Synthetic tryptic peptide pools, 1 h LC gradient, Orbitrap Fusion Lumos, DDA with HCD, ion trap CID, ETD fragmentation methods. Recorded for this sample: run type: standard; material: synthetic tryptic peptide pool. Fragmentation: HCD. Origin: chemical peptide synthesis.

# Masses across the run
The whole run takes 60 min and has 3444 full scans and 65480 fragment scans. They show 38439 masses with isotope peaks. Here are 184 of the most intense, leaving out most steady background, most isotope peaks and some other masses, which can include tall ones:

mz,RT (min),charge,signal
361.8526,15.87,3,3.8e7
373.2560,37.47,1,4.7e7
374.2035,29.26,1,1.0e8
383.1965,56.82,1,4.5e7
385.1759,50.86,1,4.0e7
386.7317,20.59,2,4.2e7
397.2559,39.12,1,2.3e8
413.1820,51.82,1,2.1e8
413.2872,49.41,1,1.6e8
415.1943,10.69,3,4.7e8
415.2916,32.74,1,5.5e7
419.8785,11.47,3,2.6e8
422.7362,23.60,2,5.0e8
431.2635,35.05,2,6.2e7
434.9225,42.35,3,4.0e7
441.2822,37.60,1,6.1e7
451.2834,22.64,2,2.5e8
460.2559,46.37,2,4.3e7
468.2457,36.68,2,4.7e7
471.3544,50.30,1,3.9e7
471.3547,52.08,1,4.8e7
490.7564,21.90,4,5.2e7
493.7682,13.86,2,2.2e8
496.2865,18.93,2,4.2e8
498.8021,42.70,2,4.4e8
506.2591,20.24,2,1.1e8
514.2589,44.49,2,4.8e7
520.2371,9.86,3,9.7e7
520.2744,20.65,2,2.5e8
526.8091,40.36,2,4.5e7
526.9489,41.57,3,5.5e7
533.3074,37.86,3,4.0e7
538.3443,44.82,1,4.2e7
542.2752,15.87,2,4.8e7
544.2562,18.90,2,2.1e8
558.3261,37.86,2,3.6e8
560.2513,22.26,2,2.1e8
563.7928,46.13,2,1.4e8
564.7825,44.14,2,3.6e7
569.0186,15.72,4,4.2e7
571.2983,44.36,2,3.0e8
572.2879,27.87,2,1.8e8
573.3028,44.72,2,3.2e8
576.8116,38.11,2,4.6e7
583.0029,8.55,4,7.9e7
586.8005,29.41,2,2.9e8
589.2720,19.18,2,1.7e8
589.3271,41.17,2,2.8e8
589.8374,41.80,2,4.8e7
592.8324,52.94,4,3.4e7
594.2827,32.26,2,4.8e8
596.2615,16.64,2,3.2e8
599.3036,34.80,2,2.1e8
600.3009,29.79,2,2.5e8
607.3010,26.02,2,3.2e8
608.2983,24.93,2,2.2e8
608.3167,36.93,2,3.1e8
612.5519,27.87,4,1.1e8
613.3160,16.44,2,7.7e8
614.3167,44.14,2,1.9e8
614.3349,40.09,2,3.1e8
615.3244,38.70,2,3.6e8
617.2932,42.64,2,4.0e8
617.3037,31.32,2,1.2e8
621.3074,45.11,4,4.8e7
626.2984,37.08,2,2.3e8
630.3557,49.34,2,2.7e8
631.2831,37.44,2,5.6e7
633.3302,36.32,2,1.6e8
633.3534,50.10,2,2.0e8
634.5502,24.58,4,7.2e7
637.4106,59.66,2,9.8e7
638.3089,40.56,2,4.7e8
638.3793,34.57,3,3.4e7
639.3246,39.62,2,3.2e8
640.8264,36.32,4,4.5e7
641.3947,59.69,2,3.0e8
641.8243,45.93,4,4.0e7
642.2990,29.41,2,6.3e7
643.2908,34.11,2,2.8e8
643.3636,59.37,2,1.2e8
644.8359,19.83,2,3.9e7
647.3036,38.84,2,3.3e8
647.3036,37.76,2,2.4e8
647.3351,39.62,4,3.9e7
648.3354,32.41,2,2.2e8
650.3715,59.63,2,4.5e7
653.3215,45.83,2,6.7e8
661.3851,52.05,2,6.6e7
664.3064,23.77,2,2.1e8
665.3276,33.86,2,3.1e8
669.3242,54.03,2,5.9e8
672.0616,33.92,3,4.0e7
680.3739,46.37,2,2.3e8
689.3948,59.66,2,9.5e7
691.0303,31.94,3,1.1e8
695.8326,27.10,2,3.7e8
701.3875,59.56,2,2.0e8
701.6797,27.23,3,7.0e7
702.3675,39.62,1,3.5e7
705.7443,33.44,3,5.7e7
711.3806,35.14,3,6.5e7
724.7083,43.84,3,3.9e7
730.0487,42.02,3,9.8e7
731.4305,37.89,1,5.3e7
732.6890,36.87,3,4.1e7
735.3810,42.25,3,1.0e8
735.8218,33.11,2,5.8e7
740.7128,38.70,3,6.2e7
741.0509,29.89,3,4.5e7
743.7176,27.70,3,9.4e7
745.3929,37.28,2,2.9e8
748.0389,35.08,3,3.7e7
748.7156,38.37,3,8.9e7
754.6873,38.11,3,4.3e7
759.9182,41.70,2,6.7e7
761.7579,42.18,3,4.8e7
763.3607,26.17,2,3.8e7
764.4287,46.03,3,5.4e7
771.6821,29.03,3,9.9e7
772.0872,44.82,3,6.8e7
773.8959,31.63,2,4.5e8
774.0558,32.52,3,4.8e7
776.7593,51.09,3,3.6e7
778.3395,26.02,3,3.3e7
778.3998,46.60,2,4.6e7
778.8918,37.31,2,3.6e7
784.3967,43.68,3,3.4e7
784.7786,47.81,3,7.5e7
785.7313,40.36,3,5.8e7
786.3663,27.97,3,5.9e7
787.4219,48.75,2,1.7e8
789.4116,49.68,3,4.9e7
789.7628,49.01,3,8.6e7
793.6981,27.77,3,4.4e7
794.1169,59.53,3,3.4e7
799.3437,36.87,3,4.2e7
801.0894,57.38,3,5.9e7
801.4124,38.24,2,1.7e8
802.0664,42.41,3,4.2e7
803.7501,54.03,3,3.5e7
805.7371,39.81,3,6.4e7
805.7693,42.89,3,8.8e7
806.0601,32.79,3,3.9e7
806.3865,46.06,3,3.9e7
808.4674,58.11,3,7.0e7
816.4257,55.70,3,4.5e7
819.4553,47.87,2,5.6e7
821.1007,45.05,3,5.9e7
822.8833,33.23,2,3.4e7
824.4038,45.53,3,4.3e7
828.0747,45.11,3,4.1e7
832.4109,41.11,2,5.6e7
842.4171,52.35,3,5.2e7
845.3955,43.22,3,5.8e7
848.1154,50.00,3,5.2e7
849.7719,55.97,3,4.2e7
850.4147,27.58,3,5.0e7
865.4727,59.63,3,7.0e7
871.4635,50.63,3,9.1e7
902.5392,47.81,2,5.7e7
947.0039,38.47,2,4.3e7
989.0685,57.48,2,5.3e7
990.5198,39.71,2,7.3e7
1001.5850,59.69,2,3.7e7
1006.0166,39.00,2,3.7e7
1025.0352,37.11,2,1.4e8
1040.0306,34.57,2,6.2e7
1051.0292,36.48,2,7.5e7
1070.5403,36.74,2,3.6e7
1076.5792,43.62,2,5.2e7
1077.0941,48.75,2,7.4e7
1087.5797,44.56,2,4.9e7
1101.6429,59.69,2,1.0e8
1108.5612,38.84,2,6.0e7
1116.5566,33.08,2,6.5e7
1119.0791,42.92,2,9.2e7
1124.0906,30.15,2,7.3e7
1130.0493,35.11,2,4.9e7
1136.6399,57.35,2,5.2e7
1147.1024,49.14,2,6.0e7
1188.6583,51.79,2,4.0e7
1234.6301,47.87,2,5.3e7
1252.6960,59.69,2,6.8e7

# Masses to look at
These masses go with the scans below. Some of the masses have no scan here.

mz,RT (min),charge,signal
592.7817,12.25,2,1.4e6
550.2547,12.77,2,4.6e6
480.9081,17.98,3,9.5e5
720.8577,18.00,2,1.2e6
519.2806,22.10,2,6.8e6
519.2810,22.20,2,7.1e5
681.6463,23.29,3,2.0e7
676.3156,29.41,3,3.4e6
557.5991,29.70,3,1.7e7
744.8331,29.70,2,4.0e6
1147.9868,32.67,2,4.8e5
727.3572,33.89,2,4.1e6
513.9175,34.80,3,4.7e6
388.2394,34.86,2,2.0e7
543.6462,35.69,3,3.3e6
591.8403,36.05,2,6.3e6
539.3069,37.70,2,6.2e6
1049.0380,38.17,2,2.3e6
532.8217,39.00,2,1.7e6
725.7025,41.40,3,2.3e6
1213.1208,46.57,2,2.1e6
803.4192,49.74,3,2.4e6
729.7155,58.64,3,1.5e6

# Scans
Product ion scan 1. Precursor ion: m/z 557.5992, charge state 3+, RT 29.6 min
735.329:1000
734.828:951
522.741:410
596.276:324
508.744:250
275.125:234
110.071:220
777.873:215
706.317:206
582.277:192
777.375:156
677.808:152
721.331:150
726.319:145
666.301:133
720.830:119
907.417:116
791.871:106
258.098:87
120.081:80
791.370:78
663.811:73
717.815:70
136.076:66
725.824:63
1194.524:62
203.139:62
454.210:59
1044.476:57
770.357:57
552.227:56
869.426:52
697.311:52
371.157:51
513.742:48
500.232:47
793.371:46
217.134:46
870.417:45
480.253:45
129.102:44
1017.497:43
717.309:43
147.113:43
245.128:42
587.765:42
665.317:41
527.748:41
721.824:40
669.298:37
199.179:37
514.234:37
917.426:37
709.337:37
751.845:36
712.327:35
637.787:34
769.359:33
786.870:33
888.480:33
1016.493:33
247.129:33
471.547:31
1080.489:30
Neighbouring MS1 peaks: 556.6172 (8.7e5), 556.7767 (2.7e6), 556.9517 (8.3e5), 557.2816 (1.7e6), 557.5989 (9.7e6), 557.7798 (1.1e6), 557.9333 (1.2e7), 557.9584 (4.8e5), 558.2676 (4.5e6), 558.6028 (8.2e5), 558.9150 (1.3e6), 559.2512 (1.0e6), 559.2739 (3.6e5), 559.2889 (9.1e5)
Fragment ions: {"y2 +LA": 203.14, "b2 +HH": 275.13, "b4 +NY": 552.23, "b5 +L": 665.32, "b6 +Q": 793.37, "b7 +N": 907.42, "b7 2+": 454.21, "b8 +H": 1044.48, "b8 2+": 522.74, "b9 2+ +F": 596.28, "b10 2+ +Y": 677.81, "b11 2+ +G": 706.32, "b12 2+ +G": 734.83, "b13 2+ +L": 791.37, "b3-H2O": 371.16, "b9-NH3 2+": 587.77, "b10-NH3 2+": 669.30, "b11-H2O 2+": 697.31, "b12-H2O 2+": 725.82, "b12-NH3 2+": 726.32, "a2": 247.13, "a8": 1016.49, "imm(H)": 110.07, "imm(F)": 120.08, "imm(Y)": 136.08, "b12 2+ iso1": 735.33, "b13 2+ iso1": 791.87}
Match: HHNYLQNHFYGGLA
Estimated confidence: 99%
Alternatives: -

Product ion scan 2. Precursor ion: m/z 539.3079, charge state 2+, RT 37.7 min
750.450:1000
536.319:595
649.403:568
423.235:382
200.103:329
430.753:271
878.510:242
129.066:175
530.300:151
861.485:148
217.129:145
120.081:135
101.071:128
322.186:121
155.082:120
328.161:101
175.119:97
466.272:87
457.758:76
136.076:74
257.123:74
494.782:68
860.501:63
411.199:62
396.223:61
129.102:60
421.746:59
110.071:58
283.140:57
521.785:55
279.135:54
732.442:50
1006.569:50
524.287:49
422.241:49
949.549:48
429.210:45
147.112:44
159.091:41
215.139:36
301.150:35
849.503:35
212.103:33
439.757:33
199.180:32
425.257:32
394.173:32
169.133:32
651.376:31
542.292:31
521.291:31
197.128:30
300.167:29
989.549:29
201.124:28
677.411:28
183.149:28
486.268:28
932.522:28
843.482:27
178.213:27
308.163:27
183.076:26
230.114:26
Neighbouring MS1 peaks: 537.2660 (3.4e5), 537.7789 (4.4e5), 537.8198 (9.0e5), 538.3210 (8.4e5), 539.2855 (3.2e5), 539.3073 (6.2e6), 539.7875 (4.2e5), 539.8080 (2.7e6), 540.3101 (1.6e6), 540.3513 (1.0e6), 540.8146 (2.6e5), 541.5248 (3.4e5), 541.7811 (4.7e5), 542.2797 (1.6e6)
Fragment ions: {"y1 +R": 175.12, "y2 +F": 322.19, "y3 +T": 423.24, "y4 +L": 536.32, "y5 +L": 649.40, "y6 +T": 750.45, "y7 +Q": 878.51, "y7 2+": 439.76, "y8 +A": 949.55, "y9 +G": 1006.57, "b2 +AG": 129.07, "b3 +A": 200.10, "b4 +Q": 328.16, "b5 +T": 429.21, "b6 +L": 542.29, "y6-H2O": 732.44, "y7-H2O": 860.50, "y7-NH3": 861.49, "y7-H2O 2+": 430.75, "y8-NH3": 932.52, "y8-H2O 2+": 466.27, "y9-NH3": 989.55, "y9-H2O 2+": 494.78, "b5-H2O": 411.20, "b6-H2O": 524.29, "a2": 101.07, "a4": 300.17, "p-H2O 2+": 530.30, "int TL-H2O": 197.13, "int QT-H2O": 212.10, "int TL": 215.14, "int QT": 230.11, "int GAQ": 257.12, "int AQT-H2O": 283.14, "int AQT": 301.15, "imm(F)": 120.08}
Match: AGAQTLLTFR
Estimated confidence: 99%
Alternatives: -

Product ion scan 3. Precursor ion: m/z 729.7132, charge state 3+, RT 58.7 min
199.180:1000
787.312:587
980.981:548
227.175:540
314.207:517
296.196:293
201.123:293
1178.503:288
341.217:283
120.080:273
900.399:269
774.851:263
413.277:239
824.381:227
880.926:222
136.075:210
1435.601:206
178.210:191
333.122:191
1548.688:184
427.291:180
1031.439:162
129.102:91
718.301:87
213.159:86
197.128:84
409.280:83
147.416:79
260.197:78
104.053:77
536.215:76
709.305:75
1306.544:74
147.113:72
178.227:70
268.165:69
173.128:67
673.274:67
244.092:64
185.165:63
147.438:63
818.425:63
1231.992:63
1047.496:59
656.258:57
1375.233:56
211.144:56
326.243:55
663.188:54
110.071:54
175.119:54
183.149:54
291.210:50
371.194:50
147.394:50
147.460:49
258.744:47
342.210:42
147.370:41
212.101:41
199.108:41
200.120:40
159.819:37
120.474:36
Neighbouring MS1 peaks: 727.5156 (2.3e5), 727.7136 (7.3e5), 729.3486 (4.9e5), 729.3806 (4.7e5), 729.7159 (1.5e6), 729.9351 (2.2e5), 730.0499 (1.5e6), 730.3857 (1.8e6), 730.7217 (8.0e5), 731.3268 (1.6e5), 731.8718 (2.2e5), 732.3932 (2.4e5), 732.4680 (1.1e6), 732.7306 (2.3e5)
Fragment ions: {"y1 +K": 147.11, "y4 +C(+57.02)ND": 536.22, "y5 +H": 673.27, "y7 +GG": 787.31, "y8 +I": 900.40, "y9 +M": 1031.44, "y10 +F": 1178.50, "y12 +EQ": 1435.60, "y12 2+": 718.30, "y13 +L": 1548.69, "y13 2+": 774.85, "y14 2+ +V": 824.38, "y15 2+ +L": 880.93, "y17 2+ +SL": 980.98, "b2 +II": 227.18, "b3 +S": 314.21, "b4 +L": 427.29, "y1-H2O": 129.10, "y12-H2O 2+": 709.31, "b3-H2O": 296.20, "b4-H2O": 409.28, "a2": 199.18, "int IS-CO": 173.13, "int LV-CO": 185.17, "int IS": 201.12, "int LV": 213.16, "int LLV": 326.24, "int LEQ": 371.19, "int SLLV": 413.28, "imm(M)": 104.05, "imm(H)": 110.07, "imm(F)": 120.08}
Match: IISLLVLEQFMIGGHC(+57.02)NDK
Estimated confidence: 99%
Alternatives: -

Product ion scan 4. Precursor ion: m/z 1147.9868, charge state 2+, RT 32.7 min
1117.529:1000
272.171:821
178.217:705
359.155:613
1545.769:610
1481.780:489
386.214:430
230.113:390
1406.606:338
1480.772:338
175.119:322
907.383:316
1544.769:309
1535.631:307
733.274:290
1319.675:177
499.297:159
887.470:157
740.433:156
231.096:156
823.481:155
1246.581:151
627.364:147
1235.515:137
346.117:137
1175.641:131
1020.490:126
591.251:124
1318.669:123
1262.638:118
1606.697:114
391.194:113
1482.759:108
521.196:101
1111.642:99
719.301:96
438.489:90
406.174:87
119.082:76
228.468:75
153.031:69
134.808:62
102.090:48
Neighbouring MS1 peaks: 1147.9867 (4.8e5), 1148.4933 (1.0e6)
Fragment ions: {"y1 +R": 175.12, "y3 +SE": 391.19, "y7": 907.38, "y8 +L": 1020.49, "y9 +P": 1117.53, "y10 +E": 1246.58, "y11 +C(+57.02)": 1406.61, "y12 +E": 1535.63, "y13 +A": 1606.70, "b2 +TE": 231.10, "int C(+57.02)NA": 346.12}
Match: TEIC(+57.02)NAAEC(+57.02)EPLNC(+57.02)ELSER
Estimated confidence: 99%
Alternatives: -

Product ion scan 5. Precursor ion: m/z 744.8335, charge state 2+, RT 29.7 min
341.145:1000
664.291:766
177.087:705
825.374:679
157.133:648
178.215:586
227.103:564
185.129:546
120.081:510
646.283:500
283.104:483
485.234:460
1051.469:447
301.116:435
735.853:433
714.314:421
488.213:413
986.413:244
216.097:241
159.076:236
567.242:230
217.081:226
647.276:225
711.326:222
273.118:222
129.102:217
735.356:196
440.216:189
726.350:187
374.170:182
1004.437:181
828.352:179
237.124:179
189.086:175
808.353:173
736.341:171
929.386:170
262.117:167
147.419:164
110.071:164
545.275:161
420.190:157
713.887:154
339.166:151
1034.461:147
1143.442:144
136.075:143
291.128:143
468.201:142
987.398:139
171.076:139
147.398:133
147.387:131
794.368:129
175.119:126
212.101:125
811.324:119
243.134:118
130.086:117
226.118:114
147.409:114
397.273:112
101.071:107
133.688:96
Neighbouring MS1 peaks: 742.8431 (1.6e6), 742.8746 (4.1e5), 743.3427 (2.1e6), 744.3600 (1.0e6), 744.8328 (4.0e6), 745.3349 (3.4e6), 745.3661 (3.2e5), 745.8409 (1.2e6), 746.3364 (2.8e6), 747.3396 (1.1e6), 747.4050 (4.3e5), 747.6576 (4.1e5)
Fragment ions: {"y2 +TG": 177.09, "y3 +N": 291.13, "y5 +EF": 567.24, "y6 +P": 664.29, "y9 +PEN": 1004.44, "b2 +AL": 185.13, "b5 +EGN": 485.23, "b7 +PE": 711.33, "b8 +N": 825.37, "b10 +PE": 1051.47, "y2-H2O": 159.08, "y3-H2O": 273.12, "y4-H2O": 420.19, "y6-H2O": 646.28, "y6-NH3": 647.28, "y9-H2O": 986.41, "y9-NH3": 987.40, "b5-NH3": 468.20, "b8-NH3": 808.35, "a2": 157.13, "int NP": 212.10, "int NT": 216.10, "int PE": 227.10, "int LE": 243.13, "int FN": 262.12, "int EGN-H2O": 283.10, "int EGN": 301.12, "int NPE": 341.15, "int PEF": 374.17, "int NPEF": 488.21, "int PENPEF": 714.31, "imm(F)": 120.08}
Match: ALEGNPENPEFNTG
Estimated confidence: 99%
Alternatives: -

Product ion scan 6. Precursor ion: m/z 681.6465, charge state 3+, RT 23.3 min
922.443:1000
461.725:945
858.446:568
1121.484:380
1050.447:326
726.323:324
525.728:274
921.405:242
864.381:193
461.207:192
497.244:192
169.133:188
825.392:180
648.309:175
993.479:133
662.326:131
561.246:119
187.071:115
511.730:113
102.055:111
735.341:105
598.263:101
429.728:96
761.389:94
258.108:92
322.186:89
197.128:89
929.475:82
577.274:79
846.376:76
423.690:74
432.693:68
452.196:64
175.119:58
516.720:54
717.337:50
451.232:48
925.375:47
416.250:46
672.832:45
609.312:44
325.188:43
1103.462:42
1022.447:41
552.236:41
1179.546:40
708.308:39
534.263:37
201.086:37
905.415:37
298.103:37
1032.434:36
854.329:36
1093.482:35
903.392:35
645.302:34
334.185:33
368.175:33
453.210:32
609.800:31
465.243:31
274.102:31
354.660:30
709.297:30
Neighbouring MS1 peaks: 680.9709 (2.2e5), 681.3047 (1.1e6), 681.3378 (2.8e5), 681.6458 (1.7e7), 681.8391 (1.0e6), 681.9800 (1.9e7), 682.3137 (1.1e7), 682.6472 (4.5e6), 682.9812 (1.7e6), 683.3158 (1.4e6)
Fragment ions: {"y1 +R": 175.12, "y2 +F": 322.19, "y3 +E": 451.23, "y4 +M(+15.99)": 598.26, "y5 +Q": 726.32, "y6 +V": 825.39, "y7 +P": 922.44, "y7 2+": 461.73, "y8 +A": 993.48, "y8 2+": 497.24, "y10 +GE": 1179.55, "b2 +PV": 197.13, "b3 +H": 334.19, "b5 +QD": 577.27, "b6 +A": 648.31, "b7 +S": 735.34, "b7 2+": 368.18, "b8 +E": 864.38, "b8 2+": 432.69, "b9 +G": 921.41, "b9 2+": 461.21, "b10 +E": 1050.45, "b10 2+": 525.73, "b11 +A": 1121.48, "b11 2+": 561.25, "y4-CH4SO": 534.26, "y5-CH4SO": 662.33, "y5-H2O": 708.31, "y5-NH3": 709.30, "y5-H2O 2+": 354.66, "y6-CH4SO": 761.39, "y7-CH4SO": 858.45, "y7-NH3": 905.42, "y7-CH4SO 2+": 429.73, "y7-NH3 2+": 453.21, "y8-CH4SO": 929.48, "y8-CH4SO 2+": 465.24, "b7-H2O": 717.34, "b8-H2O": 846.38, "b8-H2O 2+": 423.69, "b9-H2O": 903.39, "b9-H2O 2+": 452.20, "b10-H2O": 1032.43, "b10-H2O 2+": 516.72, "b11-H2O 2+": 552.24, "a2": 169.13, "a10": 1022.45, "a11": 1093.48, "int DA": 187.07, "int EA": 201.09, "int GEA": 258.11, "int DAS": 274.10, "int PVQ": 325.19, "imm(E)": 102.06}
Match: PVHQDASEGEAPVQM(+15.99)EFR
Estimated confidence: 99%
Alternatives: -

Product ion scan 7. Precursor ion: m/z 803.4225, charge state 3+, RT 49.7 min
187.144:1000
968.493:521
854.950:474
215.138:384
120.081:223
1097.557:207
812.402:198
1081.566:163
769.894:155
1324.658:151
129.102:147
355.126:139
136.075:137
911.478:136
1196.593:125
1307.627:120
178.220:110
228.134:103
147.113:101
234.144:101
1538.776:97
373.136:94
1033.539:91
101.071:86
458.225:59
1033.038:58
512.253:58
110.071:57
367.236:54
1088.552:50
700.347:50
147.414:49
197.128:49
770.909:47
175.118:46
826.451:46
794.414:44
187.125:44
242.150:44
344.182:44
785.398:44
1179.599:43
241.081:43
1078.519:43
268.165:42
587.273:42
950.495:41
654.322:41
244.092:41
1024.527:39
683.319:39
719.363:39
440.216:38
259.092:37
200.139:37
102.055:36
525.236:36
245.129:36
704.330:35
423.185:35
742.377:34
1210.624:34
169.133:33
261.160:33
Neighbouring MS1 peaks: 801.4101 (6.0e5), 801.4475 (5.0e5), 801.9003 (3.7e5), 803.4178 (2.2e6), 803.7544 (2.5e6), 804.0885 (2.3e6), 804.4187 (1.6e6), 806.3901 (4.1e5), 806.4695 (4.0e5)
Fragment ions: {"y1 +K": 147.11, "y2 +S": 234.14, "y4 +FM": 512.25, "y7 +GKD": 812.40, "y8 +V": 911.48, "y9 +G": 968.49, "y10 +I": 1081.57, "y11 +D": 1196.59, "y12 +Q": 1324.66, "y13 2+ +I": 719.36, "y14 +T": 1538.78, "y14 2+": 769.89, "y15 2+ +I": 826.45, "y16 2+ +G": 854.95, "y19 2+ +ENL": 1033.04, "y20 2+ +E": 1097.56, "b2 +TL": 215.14, "b3 +E": 344.18, "b5 +EN": 587.27, "b6 +L": 700.35, "y1-H2O": 129.10, "y9-H2O": 950.50, "y11-NH3": 1179.60, "y12-NH3": 1307.63, "y12-NH3 2+": 654.32, "y19-NH3 2+": 1024.53, "y20-H2O 2+": 1088.55, "b2-H2O": 197.13, "b6-NH3": 683.32, "a2": 187.14, "int NL-CO": 200.14, "int NL": 228.13, "int EE-H2O": 241.08, "int IQ": 242.15, "int EN": 244.09, "int EE": 259.09, "int EEN-H2O": 355.13, "int EEN": 373.14, "int TIQD": 458.23, "imm(Q)": 101.07, "imm(E)": 102.06, "imm(F)": 120.08, "y19 2+ iso1": 1033.54}
Match: TLEENLGITIQDIGVGKDFMSK
Estimated confidence: 99%
Alternatives: -

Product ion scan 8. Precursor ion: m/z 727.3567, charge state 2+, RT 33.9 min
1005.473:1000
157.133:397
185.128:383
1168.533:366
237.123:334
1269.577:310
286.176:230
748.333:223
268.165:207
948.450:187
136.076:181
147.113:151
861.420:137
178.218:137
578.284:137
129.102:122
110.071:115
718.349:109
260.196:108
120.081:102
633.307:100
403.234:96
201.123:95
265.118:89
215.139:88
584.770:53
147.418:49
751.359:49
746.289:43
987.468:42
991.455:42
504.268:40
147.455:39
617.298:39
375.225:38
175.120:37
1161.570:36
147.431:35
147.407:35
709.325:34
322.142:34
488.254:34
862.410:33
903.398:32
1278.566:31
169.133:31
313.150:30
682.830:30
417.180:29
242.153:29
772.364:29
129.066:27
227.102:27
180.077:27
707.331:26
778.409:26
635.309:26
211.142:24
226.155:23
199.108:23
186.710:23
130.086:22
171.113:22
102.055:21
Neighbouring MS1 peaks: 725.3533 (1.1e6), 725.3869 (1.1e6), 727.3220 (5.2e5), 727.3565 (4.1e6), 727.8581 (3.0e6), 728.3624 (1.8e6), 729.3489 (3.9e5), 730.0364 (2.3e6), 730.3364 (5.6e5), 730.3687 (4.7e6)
Fragment ions: {"y1 +K": 147.11, "y2 +L": 260.20, "y3 +D": 375.23, "y4 +E": 504.27, "y5 +E": 633.31, "y6 +D": 748.33, "y7 +L": 861.42, "y8 +S": 948.45, "y9 +G": 1005.47, "y10 +Y": 1168.53, "y10 2+": 584.77, "y11 +T": 1269.58, "b2 +AL": 185.13, "b3 +T": 286.18, "y1-H2O": 129.10, "y1-NH3": 130.09, "y9-H2O": 987.47, "y12-H2O 2+": 682.83, "b3-H2O": 268.17, "b5-H2O": 488.25, "a2": 157.13, "p-H2O 2+": 718.35, "int SL": 201.12, "int LT": 215.14, "int TY-CO": 237.12, "int TY": 265.12, "int TYG": 322.14, "imm(E)": 102.06, "imm(Y)": 136.08, "y7 iso1": 862.41}
Match: ALTYGSLDEEDLK
Estimated confidence: 99%
Alternatives: -

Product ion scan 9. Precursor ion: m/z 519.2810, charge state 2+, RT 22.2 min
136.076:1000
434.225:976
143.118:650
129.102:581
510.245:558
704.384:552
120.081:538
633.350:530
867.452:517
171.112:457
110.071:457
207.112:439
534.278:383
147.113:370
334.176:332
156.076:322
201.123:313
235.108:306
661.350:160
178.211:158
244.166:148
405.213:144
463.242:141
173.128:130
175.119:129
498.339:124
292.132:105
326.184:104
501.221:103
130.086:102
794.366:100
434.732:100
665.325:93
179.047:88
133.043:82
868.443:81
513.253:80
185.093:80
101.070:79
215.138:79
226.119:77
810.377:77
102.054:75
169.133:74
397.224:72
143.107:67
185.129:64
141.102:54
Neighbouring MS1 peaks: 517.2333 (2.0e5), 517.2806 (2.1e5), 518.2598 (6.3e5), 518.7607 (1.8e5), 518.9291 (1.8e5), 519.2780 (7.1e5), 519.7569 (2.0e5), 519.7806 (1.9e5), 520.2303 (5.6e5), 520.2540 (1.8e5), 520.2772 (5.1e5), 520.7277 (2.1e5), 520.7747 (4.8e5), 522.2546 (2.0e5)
Fragment ions: {"y1 +H": 156.08, "y3 +GL": 326.18, "y4 +H": 463.24, "y5 +A": 534.28, "y6 +V": 633.35, "y7 +A": 704.38, "y8 +Y": 867.45, "y8 2+": 434.23, "b2 +AV": 171.11, "b3 +Y": 334.18, "b4 +A": 405.21, "a2": 143.12, "int YA-CO": 207.11, "int YA": 235.11, "imm(H)": 110.07, "imm(Y)": 136.08, "y8 2+ iso1": 434.73, "y8 iso1": 868.44}
Match: AVYAVAHGLH
Estimated confidence: 99%
Alternatives: -

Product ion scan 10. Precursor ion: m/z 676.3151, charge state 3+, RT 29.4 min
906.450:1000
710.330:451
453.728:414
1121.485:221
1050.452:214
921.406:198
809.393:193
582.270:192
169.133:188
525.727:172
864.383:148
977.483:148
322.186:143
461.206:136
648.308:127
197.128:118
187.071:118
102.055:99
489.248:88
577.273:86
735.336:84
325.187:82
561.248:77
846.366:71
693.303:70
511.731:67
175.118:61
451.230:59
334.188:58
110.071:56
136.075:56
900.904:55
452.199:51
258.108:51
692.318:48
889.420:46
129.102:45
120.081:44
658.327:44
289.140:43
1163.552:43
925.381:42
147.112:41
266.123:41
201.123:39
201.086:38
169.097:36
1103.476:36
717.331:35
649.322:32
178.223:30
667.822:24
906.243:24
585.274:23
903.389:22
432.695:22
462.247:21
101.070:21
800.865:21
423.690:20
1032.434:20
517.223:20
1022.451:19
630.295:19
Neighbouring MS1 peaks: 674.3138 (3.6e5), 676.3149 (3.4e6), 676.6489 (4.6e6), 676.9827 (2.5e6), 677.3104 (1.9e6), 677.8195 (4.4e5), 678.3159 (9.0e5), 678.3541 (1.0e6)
Against scan 6, this peptide measures about 15.99 Da lighter. The peaks in common include that scan's b9 2+, b10, b10 2+, b11, b11 2+, y1, y2 and y3. Shifted by that mass, divided by the ion's charge: that scan's y4 to 582.27, y5 to 710.33, y6 to 809.39, y7 to 906.45, y7 2+ to 453.73.
Fragment ions: {"y1 +R": 175.12, "y2 +F": 322.19, "y3 +E": 451.23, "y4 +M": 582.27, "y5 +Q": 710.33, "y6 +V": 809.39, "y7 +P": 906.45, "y7 2+": 453.73, "y8 +A": 977.48, "y8 2+": 489.25, "y10 +GE": 1163.55, "b2 +PV": 197.13, "b3 +H": 334.19, "b4 +Q": 462.25, "b5 +D": 577.27, "b5 2+": 289.14, "b6 +A": 648.31, "b7 +S": 735.34, "b8 +E": 864.38, "b8 2+": 432.70, "b9 +G": 921.41, "b9 2+": 461.21, "b10 +E": 1050.45, "b10 2+": 525.73, "b11 +A": 1121.49, "b11 2+": 561.25, "y5-H2O": 692.32, "y5-NH3": 693.30, "y7-NH3": 889.42, "b6-H2O": 630.30, "b7-H2O": 717.33, "b8-H2O": 846.37, "b8-H2O 2+": 423.69, "b9-H2O": 903.39, "b9-H2O 2+": 452.20, "b10-H2O": 1032.43, "b11-H2O": 1103.48, "a2": 169.13, "a10": 1022.45, "int AP": 169.10, "int DA": 187.07, "int EA": 201.09, "int GEA": 258.11, "int HQ": 266.12, "int PVQ": 325.19, "int PVQME": 585.27, "imm(Q)": 101.07, "imm(E)": 102.06, "imm(H)": 110.07, "imm(F)": 120.08, "b6 iso1": 649.32}
Match: PVHQDASEGEAPVQMEFR
Estimated confidence: 99%
Alternatives: -

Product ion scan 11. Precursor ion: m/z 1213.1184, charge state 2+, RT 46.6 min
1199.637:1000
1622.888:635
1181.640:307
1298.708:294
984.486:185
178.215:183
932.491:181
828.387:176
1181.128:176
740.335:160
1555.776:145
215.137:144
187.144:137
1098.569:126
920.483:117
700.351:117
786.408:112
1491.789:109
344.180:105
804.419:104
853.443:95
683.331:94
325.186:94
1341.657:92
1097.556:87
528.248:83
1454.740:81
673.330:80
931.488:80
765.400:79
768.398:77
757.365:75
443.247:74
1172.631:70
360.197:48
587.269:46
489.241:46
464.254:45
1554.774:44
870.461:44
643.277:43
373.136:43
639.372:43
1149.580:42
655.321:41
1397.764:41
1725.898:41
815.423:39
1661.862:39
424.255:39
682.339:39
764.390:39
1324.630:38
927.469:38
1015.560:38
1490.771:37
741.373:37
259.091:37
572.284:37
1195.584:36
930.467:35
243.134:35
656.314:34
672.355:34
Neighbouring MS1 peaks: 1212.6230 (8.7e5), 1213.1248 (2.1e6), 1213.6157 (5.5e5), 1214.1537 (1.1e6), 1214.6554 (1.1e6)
Relative to scan 7, the neutral mass is about 16.98 Da heavier. The peaks in common include that scan's b2, b3, b5 and b6. Moved by the same mass: scan 7's y12 to 1341.66, y14 to 1555.78.
Fragment ions: {"y4": 528.25, "y5 +D": 643.28, "y7 +GK": 828.39, "y8 +V": 927.47, "y9 +G": 984.49, "y10 +I": 1097.56, "y12 +Q(+0.98)D": 1341.66, "y13 +I": 1454.74, "y14 +T": 1555.78, "y16 +GI": 1725.90, "b2 +TL": 215.14, "b3 +E": 344.18, "b5 +EN": 587.27, "b6 +L": 700.35, "b7 +G": 757.37, "b8 +I": 870.46, "y4-CH4SO": 464.25, "y7-CH4SO": 764.39, "y9-CH4SO": 920.48, "y12-NH3": 1324.63, "y14-CH4SO": 1491.79, "y16-CH4SO": 1661.86, "b6-H2O": 682.34, "b6-NH3": 683.33, "b7-NH3": 740.34, "b8-NH3": 853.44, "b11-H2O": 1195.58, "a2": 187.14, "a6": 672.36, "p-CH4SO 2+": 1181.13, "int EEN": 373.14, "p-CH4SO 2+ iso1": 1181.64}
Match: TLEENLGITIQ(+0.98)DIGVGKDFM(+15.99)SK
Estimated confidence: 90%
Alternatives: -

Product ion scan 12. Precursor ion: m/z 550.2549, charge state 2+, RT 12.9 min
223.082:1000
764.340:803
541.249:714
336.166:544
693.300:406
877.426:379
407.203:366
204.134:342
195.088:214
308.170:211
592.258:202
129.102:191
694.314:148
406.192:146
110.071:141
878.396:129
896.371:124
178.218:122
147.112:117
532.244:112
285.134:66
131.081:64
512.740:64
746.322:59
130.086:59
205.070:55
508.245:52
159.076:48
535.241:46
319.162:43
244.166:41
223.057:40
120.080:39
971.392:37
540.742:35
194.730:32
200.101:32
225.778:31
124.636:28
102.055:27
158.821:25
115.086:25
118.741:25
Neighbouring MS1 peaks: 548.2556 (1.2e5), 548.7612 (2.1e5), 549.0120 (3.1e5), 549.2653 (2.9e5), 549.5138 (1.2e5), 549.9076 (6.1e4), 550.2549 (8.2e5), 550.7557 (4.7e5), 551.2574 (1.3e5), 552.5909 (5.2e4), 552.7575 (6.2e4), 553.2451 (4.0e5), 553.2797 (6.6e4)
Fragment ions: {"y2 +M(+15.99)G": 223.08, "y3 +I": 336.17, "y4 +A": 407.20, "b4": 535.24, "b6 +AS": 693.30, "b7 +A": 764.34, "b8 +I": 877.43, "b9 2+ +M(+15.99)": 512.74, "y2-CH4SO": 159.08, "b7-H2O": 746.32, "p-H2O 2+": 541.25, "imm(H)": 110.07, "b6 iso1": 694.31}
Match: YPHHASAIM(+15.99)G
Estimated confidence: 98%
Alternatives: -

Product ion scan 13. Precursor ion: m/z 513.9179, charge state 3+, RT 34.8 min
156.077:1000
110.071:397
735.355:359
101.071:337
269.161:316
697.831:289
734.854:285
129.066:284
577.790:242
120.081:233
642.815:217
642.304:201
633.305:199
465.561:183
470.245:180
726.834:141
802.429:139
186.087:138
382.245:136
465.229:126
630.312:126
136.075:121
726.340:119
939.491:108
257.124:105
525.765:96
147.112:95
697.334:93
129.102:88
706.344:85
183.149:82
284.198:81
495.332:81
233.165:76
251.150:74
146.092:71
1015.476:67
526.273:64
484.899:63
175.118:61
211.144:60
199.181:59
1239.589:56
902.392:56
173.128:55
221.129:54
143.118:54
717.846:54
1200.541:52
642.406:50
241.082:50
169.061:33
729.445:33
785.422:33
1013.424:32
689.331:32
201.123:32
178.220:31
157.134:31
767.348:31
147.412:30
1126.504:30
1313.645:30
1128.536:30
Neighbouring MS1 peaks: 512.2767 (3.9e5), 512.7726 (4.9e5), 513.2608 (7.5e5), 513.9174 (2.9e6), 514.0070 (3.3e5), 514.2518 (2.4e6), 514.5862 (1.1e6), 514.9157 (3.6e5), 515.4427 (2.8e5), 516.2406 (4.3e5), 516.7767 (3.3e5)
Fragment ions: {"y1 +H": 156.08, "y2 +L": 269.16, "y3 +L": 382.25, "y4 +L": 495.33, "y6 +C(+57.02)F": 802.43, "y7 +H": 939.49, "y7 2+": 470.25, "y9 2+ +SQ": 577.79, "y11 2+ +QE": 706.34, "y12 2+ +G": 734.85, "b2 +AG": 129.07, "b3 +Q": 257.12, "y2-H2O": 251.15, "y8-NH3 2+": 525.77, "y10-H2O 2+": 633.31, "y11-H2O 2+": 697.33, "y11-NH3 2+": 697.83, "y12-NH3 2+": 726.34, "a2": 101.07, "int GQ": 186.09, "imm(H)": 110.07, "imm(F)": 120.08, "y8-NH3 2+ iso1": 526.27, "y12-NH3 2+ iso1": 726.83, "y12 2+ iso1": 735.36}
Match: AGQESQHC(+57.02)FLLLH
Estimated confidence: 99%
Alternatives: -

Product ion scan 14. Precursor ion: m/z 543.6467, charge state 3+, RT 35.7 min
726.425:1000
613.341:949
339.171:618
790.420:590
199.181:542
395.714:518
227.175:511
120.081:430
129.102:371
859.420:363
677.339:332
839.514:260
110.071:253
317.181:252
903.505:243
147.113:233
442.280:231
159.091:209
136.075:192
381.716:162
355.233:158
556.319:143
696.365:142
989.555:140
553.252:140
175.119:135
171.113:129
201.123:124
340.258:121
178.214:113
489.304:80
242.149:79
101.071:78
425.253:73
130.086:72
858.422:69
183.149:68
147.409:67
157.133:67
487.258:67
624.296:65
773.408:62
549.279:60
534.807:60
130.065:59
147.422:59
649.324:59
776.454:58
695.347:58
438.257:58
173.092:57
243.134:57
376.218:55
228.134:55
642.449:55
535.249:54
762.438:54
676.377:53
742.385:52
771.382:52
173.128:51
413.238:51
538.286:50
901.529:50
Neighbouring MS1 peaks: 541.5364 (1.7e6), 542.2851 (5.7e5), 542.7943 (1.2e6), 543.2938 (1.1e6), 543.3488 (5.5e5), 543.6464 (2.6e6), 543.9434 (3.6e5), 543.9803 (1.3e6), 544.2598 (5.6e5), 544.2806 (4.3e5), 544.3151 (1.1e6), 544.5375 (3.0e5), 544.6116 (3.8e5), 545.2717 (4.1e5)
Fragment ions: {"y1 +R": 175.12, "y4 +PGL": 442.28, "y5 +N": 556.32, "y6 +G": 613.34, "y7 +L": 726.43, "y8 +I": 839.51, "b6": 549.28, "b7 +Q": 677.34, "b7 2+": 339.17, "b8 +L": 790.42, "b8 2+": 395.71, "b9 +I": 903.51, "y4-NH3": 425.25, "int LG": 171.11, "int LI-CO": 199.18, "int LI": 227.18, "int VQ": 228.13, "int QL": 242.15, "int LIL": 340.26, "int QLI": 355.23, "imm(Q)": 101.07, "imm(H)": 110.07}
Match: PAGHSVQLILGNPGLR
Estimated confidence: 99%
Alternatives: -

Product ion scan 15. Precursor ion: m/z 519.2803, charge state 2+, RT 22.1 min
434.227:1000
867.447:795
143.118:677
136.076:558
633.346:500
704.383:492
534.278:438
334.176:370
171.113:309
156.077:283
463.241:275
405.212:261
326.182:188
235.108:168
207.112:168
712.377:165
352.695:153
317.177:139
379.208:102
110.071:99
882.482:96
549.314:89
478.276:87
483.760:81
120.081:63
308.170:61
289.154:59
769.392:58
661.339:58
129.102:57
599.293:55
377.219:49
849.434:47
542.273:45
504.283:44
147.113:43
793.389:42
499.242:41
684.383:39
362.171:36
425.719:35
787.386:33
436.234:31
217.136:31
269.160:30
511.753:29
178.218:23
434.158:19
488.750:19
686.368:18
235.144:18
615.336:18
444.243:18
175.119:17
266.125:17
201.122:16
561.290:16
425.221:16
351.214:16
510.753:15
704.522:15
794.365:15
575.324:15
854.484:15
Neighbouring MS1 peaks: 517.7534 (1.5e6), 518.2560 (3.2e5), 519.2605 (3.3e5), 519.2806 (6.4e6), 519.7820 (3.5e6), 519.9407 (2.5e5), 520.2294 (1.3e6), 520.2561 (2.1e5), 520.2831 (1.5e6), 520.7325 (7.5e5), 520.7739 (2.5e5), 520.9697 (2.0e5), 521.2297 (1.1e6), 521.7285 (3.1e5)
The same precursor as scan 9 and at about the same time. Recurring here: that scan's y1, y3, y4, y5, y6, y7, y8 and y8 2+.
Fragment ions: {"y1 +H": 156.08, "y2 +L": 269.16, "y3 +G": 326.18, "y4 +H": 463.24, "y5 +A": 534.28, "y6 +V": 633.35, "y6 2+": 317.18, "y7 +A": 704.38, "y7 2+": 352.70, "y8 +Y": 867.45, "y8 2+": 434.23, "y9 2+ +V": 483.76, "b2 +AV": 171.11, "b3 +Y": 334.18, "b4 +A": 405.21, "b5 +V": 504.28, "b6 +A": 575.32, "b7 +H": 712.38, "b8 +G": 769.39, "b9 +L": 882.48, "y3-H2O": 308.17, "a2": 143.12, "a4": 377.22, "a7": 684.38, "a9": 854.48, "int YA-CO": 207.11, "int YA": 235.11, "int AHG": 266.13, "int AVAH": 379.21, "imm(H)": 110.07, "imm(Y)": 136.08}
Match: AVYAVAHGLH
Estimated confidence: 99%
Alternatives: -

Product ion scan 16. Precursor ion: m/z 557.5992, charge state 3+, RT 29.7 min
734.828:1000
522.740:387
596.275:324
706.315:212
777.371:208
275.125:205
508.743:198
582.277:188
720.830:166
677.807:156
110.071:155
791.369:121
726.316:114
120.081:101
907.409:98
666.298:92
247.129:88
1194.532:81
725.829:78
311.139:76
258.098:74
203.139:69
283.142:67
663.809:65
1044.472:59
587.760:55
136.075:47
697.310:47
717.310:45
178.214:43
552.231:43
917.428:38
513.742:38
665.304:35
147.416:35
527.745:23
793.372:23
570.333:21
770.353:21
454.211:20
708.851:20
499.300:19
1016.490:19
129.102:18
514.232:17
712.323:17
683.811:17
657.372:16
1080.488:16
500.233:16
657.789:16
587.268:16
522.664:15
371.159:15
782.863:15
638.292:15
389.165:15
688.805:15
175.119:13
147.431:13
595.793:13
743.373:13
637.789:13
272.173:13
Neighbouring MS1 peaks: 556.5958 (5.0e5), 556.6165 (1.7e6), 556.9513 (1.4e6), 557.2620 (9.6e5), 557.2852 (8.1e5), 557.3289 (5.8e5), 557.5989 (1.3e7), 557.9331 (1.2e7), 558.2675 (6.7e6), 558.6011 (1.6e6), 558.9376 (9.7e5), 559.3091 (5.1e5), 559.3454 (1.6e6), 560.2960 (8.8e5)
The same precursor as scan 1 and at about the same time. Recurring here: scan 1's b8, b8 2+, b9 2+, b10 2+, b11 2+, b12 2+, b13 2+ and y2.
Fragment ions: {"y2 +LA": 203.14, "b2 +HH": 275.13, "b3 +N": 389.17, "b4 +Y": 552.23, "b6 +LQ": 793.37, "b7 +N": 907.41, "b7 2+": 454.21, "b8 +H": 1044.47, "b8 2+": 522.74, "b9 2+ +F": 596.28, "b10 2+ +Y": 677.81, "b11 2+ +G": 706.32, "b12 2+ +G": 734.83, "b13 2+ +L": 791.37, "b3-H2O": 371.16, "b8-NH3 2+": 514.23, "b9-H2O 2+": 587.27, "b9-NH3 2+": 587.76, "b11-H2O 2+": 697.31, "b12-NH3 2+": 726.32, "b13-NH3 2+": 782.86, "a2": 247.13, "a8": 1016.49, "int FY-CO": 283.14, "int FY": 311.14, "imm(H)": 110.07, "imm(F)": 120.08, "imm(Y)": 136.08}
Match: HHNYLQNHFYGGLA
Estimated confidence: 99%
Alternatives: -

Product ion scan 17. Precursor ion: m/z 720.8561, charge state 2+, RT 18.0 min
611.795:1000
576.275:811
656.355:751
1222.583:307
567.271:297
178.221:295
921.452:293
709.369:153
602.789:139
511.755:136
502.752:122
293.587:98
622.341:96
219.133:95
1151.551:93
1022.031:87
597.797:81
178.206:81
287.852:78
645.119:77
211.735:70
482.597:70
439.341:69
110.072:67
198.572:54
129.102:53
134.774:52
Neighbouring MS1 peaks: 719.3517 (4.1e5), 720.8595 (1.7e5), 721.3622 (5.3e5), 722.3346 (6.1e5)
Fragment ions: {"y2 +LS": 219.13, "b5": 622.34, "b6 +S": 709.37, "b8 +PD": 921.45, "b9 2+ +T": 511.76, "b10 +E": 1151.55, "b10 2+": 576.28, "b11 +A": 1222.58, "b11 2+": 611.80, "b9-H2O 2+": 502.75, "b10-H2O 2+": 567.27, "b11-H2O 2+": 602.79, "imm(H)": 110.07}
Match: RHLSQSPDTEALS
Estimated confidence: 99%
Alternatives: -

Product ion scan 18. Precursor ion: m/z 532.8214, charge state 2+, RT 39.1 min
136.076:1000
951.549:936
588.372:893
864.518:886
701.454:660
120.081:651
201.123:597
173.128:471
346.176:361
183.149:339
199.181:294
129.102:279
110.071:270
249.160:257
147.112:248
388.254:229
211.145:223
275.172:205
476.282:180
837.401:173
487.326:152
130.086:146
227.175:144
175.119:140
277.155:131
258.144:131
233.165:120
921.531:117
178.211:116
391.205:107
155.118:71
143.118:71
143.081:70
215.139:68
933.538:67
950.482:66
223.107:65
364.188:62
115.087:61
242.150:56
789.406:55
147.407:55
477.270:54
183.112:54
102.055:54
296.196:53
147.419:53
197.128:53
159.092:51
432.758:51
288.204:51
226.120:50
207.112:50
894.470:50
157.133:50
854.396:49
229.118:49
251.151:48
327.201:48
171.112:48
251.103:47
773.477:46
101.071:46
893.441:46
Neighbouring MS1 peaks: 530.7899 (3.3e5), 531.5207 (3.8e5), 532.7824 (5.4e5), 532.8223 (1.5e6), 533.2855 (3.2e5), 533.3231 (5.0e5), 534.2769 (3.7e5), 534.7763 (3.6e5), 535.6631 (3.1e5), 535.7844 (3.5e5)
Fragment ions: {"y1 +K": 147.11, "y2 +Q": 275.17, "y3 +L": 388.25, "y4 +V": 487.33, "y5 +T": 588.37, "y6 +L": 701.45, "y7 +Y": 864.52, "y7 2+": 432.76, "y8 +S": 951.55, "y8 2+": 476.28, "b2 +LS": 201.12, "b3 +Y": 364.19, "b4 +L": 477.27, "y1-H2O": 129.10, "y1-NH3": 130.09, "y2-NH3": 258.14, "y8-H2O": 933.54, "b2-H2O": 183.11, "b3-H2O": 346.18, "a2": 173.13, "int LT-H2O": 197.13, "int LT": 215.14, "int SY-CO": 223.11, "int LQ": 242.15, "int YL-CO": 249.16, "int SY": 251.10, "int YL": 277.16, "imm(Q)": 101.07, "imm(Y)": 136.08}
Match: LSYLTVLQK
Estimated confidence: 99%
Alternatives: -

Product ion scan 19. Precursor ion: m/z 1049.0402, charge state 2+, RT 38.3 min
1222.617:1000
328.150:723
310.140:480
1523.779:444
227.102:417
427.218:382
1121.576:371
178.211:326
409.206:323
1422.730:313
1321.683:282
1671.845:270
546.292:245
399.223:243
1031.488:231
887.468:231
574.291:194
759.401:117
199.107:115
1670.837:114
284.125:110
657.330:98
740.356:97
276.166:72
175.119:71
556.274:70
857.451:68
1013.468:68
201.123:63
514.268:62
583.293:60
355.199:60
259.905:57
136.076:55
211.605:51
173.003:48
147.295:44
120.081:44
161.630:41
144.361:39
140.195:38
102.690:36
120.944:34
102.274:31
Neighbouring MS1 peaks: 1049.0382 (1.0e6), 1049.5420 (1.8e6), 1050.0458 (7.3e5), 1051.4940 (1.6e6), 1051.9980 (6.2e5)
Fragment ions: {"y1 +R": 175.12, "y2 +T": 276.17, "y7": 887.47, "y9 +AY": 1121.58, "y10 +T": 1222.62, "y11 +V": 1321.68, "y12 +T": 1422.73, "y13 +T": 1523.78, "y14 +F": 1670.84, "b2 +PE": 227.10, "b3 +T": 328.15, "b4 +V": 427.22, "b5 +F": 574.29, "b3-H2O": 310.14, "b4-H2O": 409.21, "b5-H2O": 556.27, "b6-H2O": 657.33, "a2": 199.11, "a4": 399.22, "a5": 546.29, "int TV": 201.12, "imm(F)": 120.08, "imm(Y)": 136.08}
Match: PETVFTTVTAYQNQQITR
Estimated confidence: 99%
Alternatives: -

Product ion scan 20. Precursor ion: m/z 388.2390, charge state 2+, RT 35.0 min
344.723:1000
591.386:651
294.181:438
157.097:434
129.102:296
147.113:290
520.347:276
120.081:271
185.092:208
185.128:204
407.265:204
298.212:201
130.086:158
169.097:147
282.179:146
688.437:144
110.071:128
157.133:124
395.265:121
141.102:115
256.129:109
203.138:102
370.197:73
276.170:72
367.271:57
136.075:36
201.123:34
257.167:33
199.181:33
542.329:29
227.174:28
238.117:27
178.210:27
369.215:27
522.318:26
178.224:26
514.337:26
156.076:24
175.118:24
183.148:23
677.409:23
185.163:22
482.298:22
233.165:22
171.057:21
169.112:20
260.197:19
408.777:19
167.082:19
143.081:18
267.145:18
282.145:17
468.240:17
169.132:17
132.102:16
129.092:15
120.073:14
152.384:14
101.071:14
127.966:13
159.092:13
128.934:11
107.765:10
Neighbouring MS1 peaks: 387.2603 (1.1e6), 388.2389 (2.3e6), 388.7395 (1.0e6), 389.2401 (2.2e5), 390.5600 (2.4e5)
Fragment ions: {"y1 +K": 147.11, "y2 +F": 294.18, "y3 +L": 407.27, "y4 +L": 520.35, "y5 +A": 591.39, "y6 +P": 688.44, "y6 2+": 344.72, "b2 +SP": 185.09, "b3 +A": 256.13, "b4 +L": 369.22, "b5 +L": 482.30, "y1-H2O": 129.10, "y1-NH3": 130.09, "y2-H2O": 276.17, "b2-H2O": 167.08, "b3-H2O": 238.12, "a2": 157.10, "int PA-CO": 141.10, "int AL-CO": 157.13, "int PA": 169.10, "int AL": 185.13, "int LL-CO": 199.18, "int LL": 227.17, "int PAL": 282.18, "int ALL": 298.21, "int PALL": 395.27, "int PALLF": 542.33, "imm(F)": 120.08}
Match: SPALLFK
Estimated confidence: 99%
Alternatives: -

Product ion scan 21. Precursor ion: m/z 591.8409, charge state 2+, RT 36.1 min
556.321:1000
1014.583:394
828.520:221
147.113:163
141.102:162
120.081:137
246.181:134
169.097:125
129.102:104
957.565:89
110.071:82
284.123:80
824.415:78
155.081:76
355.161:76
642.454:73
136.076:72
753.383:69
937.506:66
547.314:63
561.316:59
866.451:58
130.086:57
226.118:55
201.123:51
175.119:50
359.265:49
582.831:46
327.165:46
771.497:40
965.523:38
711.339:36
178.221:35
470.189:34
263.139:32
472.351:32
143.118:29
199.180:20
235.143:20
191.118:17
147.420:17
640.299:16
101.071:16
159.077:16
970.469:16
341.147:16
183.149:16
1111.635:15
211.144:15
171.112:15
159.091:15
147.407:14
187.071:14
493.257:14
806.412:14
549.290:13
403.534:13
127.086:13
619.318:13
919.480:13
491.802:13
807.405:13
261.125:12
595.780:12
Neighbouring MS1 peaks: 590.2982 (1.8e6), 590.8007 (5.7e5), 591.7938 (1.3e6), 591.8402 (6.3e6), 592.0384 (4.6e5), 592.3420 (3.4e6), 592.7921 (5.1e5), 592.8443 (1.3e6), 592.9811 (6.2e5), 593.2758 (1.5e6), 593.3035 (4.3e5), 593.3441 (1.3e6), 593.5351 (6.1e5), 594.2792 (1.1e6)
Fragment ions: {"y1 +K": 147.11, "y2 +V": 246.18, "y3 +I": 359.27, "y4 +L": 472.35, "y6 +GL": 642.45, "y7 +E": 771.50, "y8 +G": 828.52, "y9 +E": 957.57, "y10 +G": 1014.58, "y11 +P": 1111.64, "y11 2+": 556.32, "b2 +AP": 169.10, "b3 +G": 226.12, "b4 +E": 355.16, "b9": 824.42, "b10 +I": 937.51, "y1-H2O": 129.10, "y1-NH3": 130.09, "y11-H2O 2+": 547.31, "b10-H2O": 919.48, "a2": 141.10, "a4": 327.17, "p-H2O 2+": 582.83, "int PG-CO": 127.09, "int GL-CO": 143.12, "int PG": 155.08, "int GE-CO": 159.08, "int GL": 171.11, "int GE": 187.07, "int PGE": 284.12, "int PGEG": 341.15, "int PGEGE": 470.19}
Match: APGEGEGLLIVK
Estimated confidence: 99%
Alternatives: -

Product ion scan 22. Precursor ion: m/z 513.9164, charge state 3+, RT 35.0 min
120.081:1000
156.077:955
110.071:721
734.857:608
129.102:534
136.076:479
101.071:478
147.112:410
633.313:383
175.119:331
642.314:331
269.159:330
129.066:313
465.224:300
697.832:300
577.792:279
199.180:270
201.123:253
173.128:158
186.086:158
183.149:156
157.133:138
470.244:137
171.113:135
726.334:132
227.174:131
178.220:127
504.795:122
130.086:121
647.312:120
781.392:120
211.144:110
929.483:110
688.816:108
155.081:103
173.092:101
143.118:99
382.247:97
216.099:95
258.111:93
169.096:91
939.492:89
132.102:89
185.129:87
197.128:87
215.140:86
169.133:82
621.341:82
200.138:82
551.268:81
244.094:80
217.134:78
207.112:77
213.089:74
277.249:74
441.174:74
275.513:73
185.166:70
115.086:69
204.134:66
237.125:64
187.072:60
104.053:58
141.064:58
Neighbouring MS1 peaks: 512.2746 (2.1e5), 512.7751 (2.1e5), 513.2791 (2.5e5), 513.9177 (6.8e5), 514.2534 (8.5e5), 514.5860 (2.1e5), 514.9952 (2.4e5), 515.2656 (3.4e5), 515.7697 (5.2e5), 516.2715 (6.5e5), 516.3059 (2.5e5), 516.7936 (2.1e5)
The same precursor as scan 13 and at about the same time. The peaks in common include that scan's b2, y1, y2, y3, y7, y7 2+, y9 2+ and y12 2+.
Fragment ions: {"y1 +H": 156.08, "y2 +L": 269.16, "y3 +L": 382.25, "y7": 939.49, "y7 2+": 470.24, "y9 2+ +SQ": 577.79, "y10 2+ +E": 642.31, "y12 2+ +GQ": 734.86, "b2 +AG": 129.07, "y10-H2O 2+": 633.31, "y11-NH3 2+": 697.83, "y12-NH3 2+": 726.33, "b8-NH3 2+": 441.17, "a2": 101.07, "int GQ": 186.09, "int LL-CO": 199.18, "int SQ": 216.10, "int LL": 227.17, "int QE": 258.11, "imm(H)": 110.07, "imm(F)": 120.08}
Match: AGQESQHC(+57.02)FLLLH
Estimated confidence: 99%
Alternatives: -

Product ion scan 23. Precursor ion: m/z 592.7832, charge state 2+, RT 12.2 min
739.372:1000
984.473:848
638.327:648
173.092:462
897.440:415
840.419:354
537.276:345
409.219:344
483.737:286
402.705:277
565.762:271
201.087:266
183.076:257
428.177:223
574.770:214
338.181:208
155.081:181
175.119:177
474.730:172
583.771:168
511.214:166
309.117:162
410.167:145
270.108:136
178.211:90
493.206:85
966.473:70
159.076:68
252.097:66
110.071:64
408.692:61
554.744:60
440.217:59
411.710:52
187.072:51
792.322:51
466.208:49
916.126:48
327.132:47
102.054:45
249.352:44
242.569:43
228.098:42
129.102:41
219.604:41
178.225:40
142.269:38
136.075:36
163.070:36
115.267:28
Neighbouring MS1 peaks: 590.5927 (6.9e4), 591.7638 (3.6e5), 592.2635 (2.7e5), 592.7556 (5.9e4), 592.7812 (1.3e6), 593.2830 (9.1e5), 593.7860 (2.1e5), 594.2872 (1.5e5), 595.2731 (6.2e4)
Fragment ions: {"y1 +R": 175.12, "y2 +Y": 338.18, "y3 +A": 409.22, "y4 +Q": 537.28, "y5 +T": 638.33, "y6 +T": 739.37, "y7 +T": 840.42, "y8 +G": 897.44, "y9 +S": 984.47, "b2 +EA": 201.09, "y7-H2O 2+": 411.71, "y8-H2O 2+": 440.22, "y9-H2O 2+": 483.74, "b2-H2O": 183.08, "b3-H2O": 270.11, "b4-H2O": 327.13, "b5-H2O": 428.18, "a1": 102.05, "a2": 173.09, "p-H2O 2+": 583.77, "int AS": 159.08, "imm(Y)": 136.08}
Match: EASGTTTQAYR
Estimated confidence: 99%
Alternatives: -

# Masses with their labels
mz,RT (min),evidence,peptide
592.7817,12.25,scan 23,EASGTTTQAYR
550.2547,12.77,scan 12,YPHHASAIM(+15.99)G
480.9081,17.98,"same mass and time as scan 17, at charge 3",RHLSQSPDTEALS
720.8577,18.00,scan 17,RHLSQSPDTEALS
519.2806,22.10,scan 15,AVYAVAHGLH
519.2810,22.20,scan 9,AVYAVAHGLH
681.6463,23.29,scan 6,PVHQDASEGEAPVQM(+15.99)EFR
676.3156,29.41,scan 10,PVHQDASEGEAPVQMEFR
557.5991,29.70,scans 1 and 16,HHNYLQNHFYGGLA
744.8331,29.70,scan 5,ALEGNPENPEFNTG
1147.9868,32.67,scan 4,TEIC(+57.02)NAAEC(+57.02)EPLNC(+57.02)ELSER
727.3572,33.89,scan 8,ALTYGSLDEEDLK
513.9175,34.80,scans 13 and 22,AGQESQHC(+57.02)FLLLH
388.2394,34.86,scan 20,SPALLFK
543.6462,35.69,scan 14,PAGHSVQLILGNPGLR
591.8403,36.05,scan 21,APGEGEGLLIVK
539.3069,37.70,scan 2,AGAQTLLTFR
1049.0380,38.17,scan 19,PETVFTTVTAYQNQQITR
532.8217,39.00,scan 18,LSYLTVLQK
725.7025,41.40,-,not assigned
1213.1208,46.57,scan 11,TLEENLGITIQ(+0.98)DIGVGKDFM(+15.99)SK
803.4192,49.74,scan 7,TLEENLGITIQDIGVGKDFMSK
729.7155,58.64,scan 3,IISLLVLEQFMIGGHC(+57.02)NDK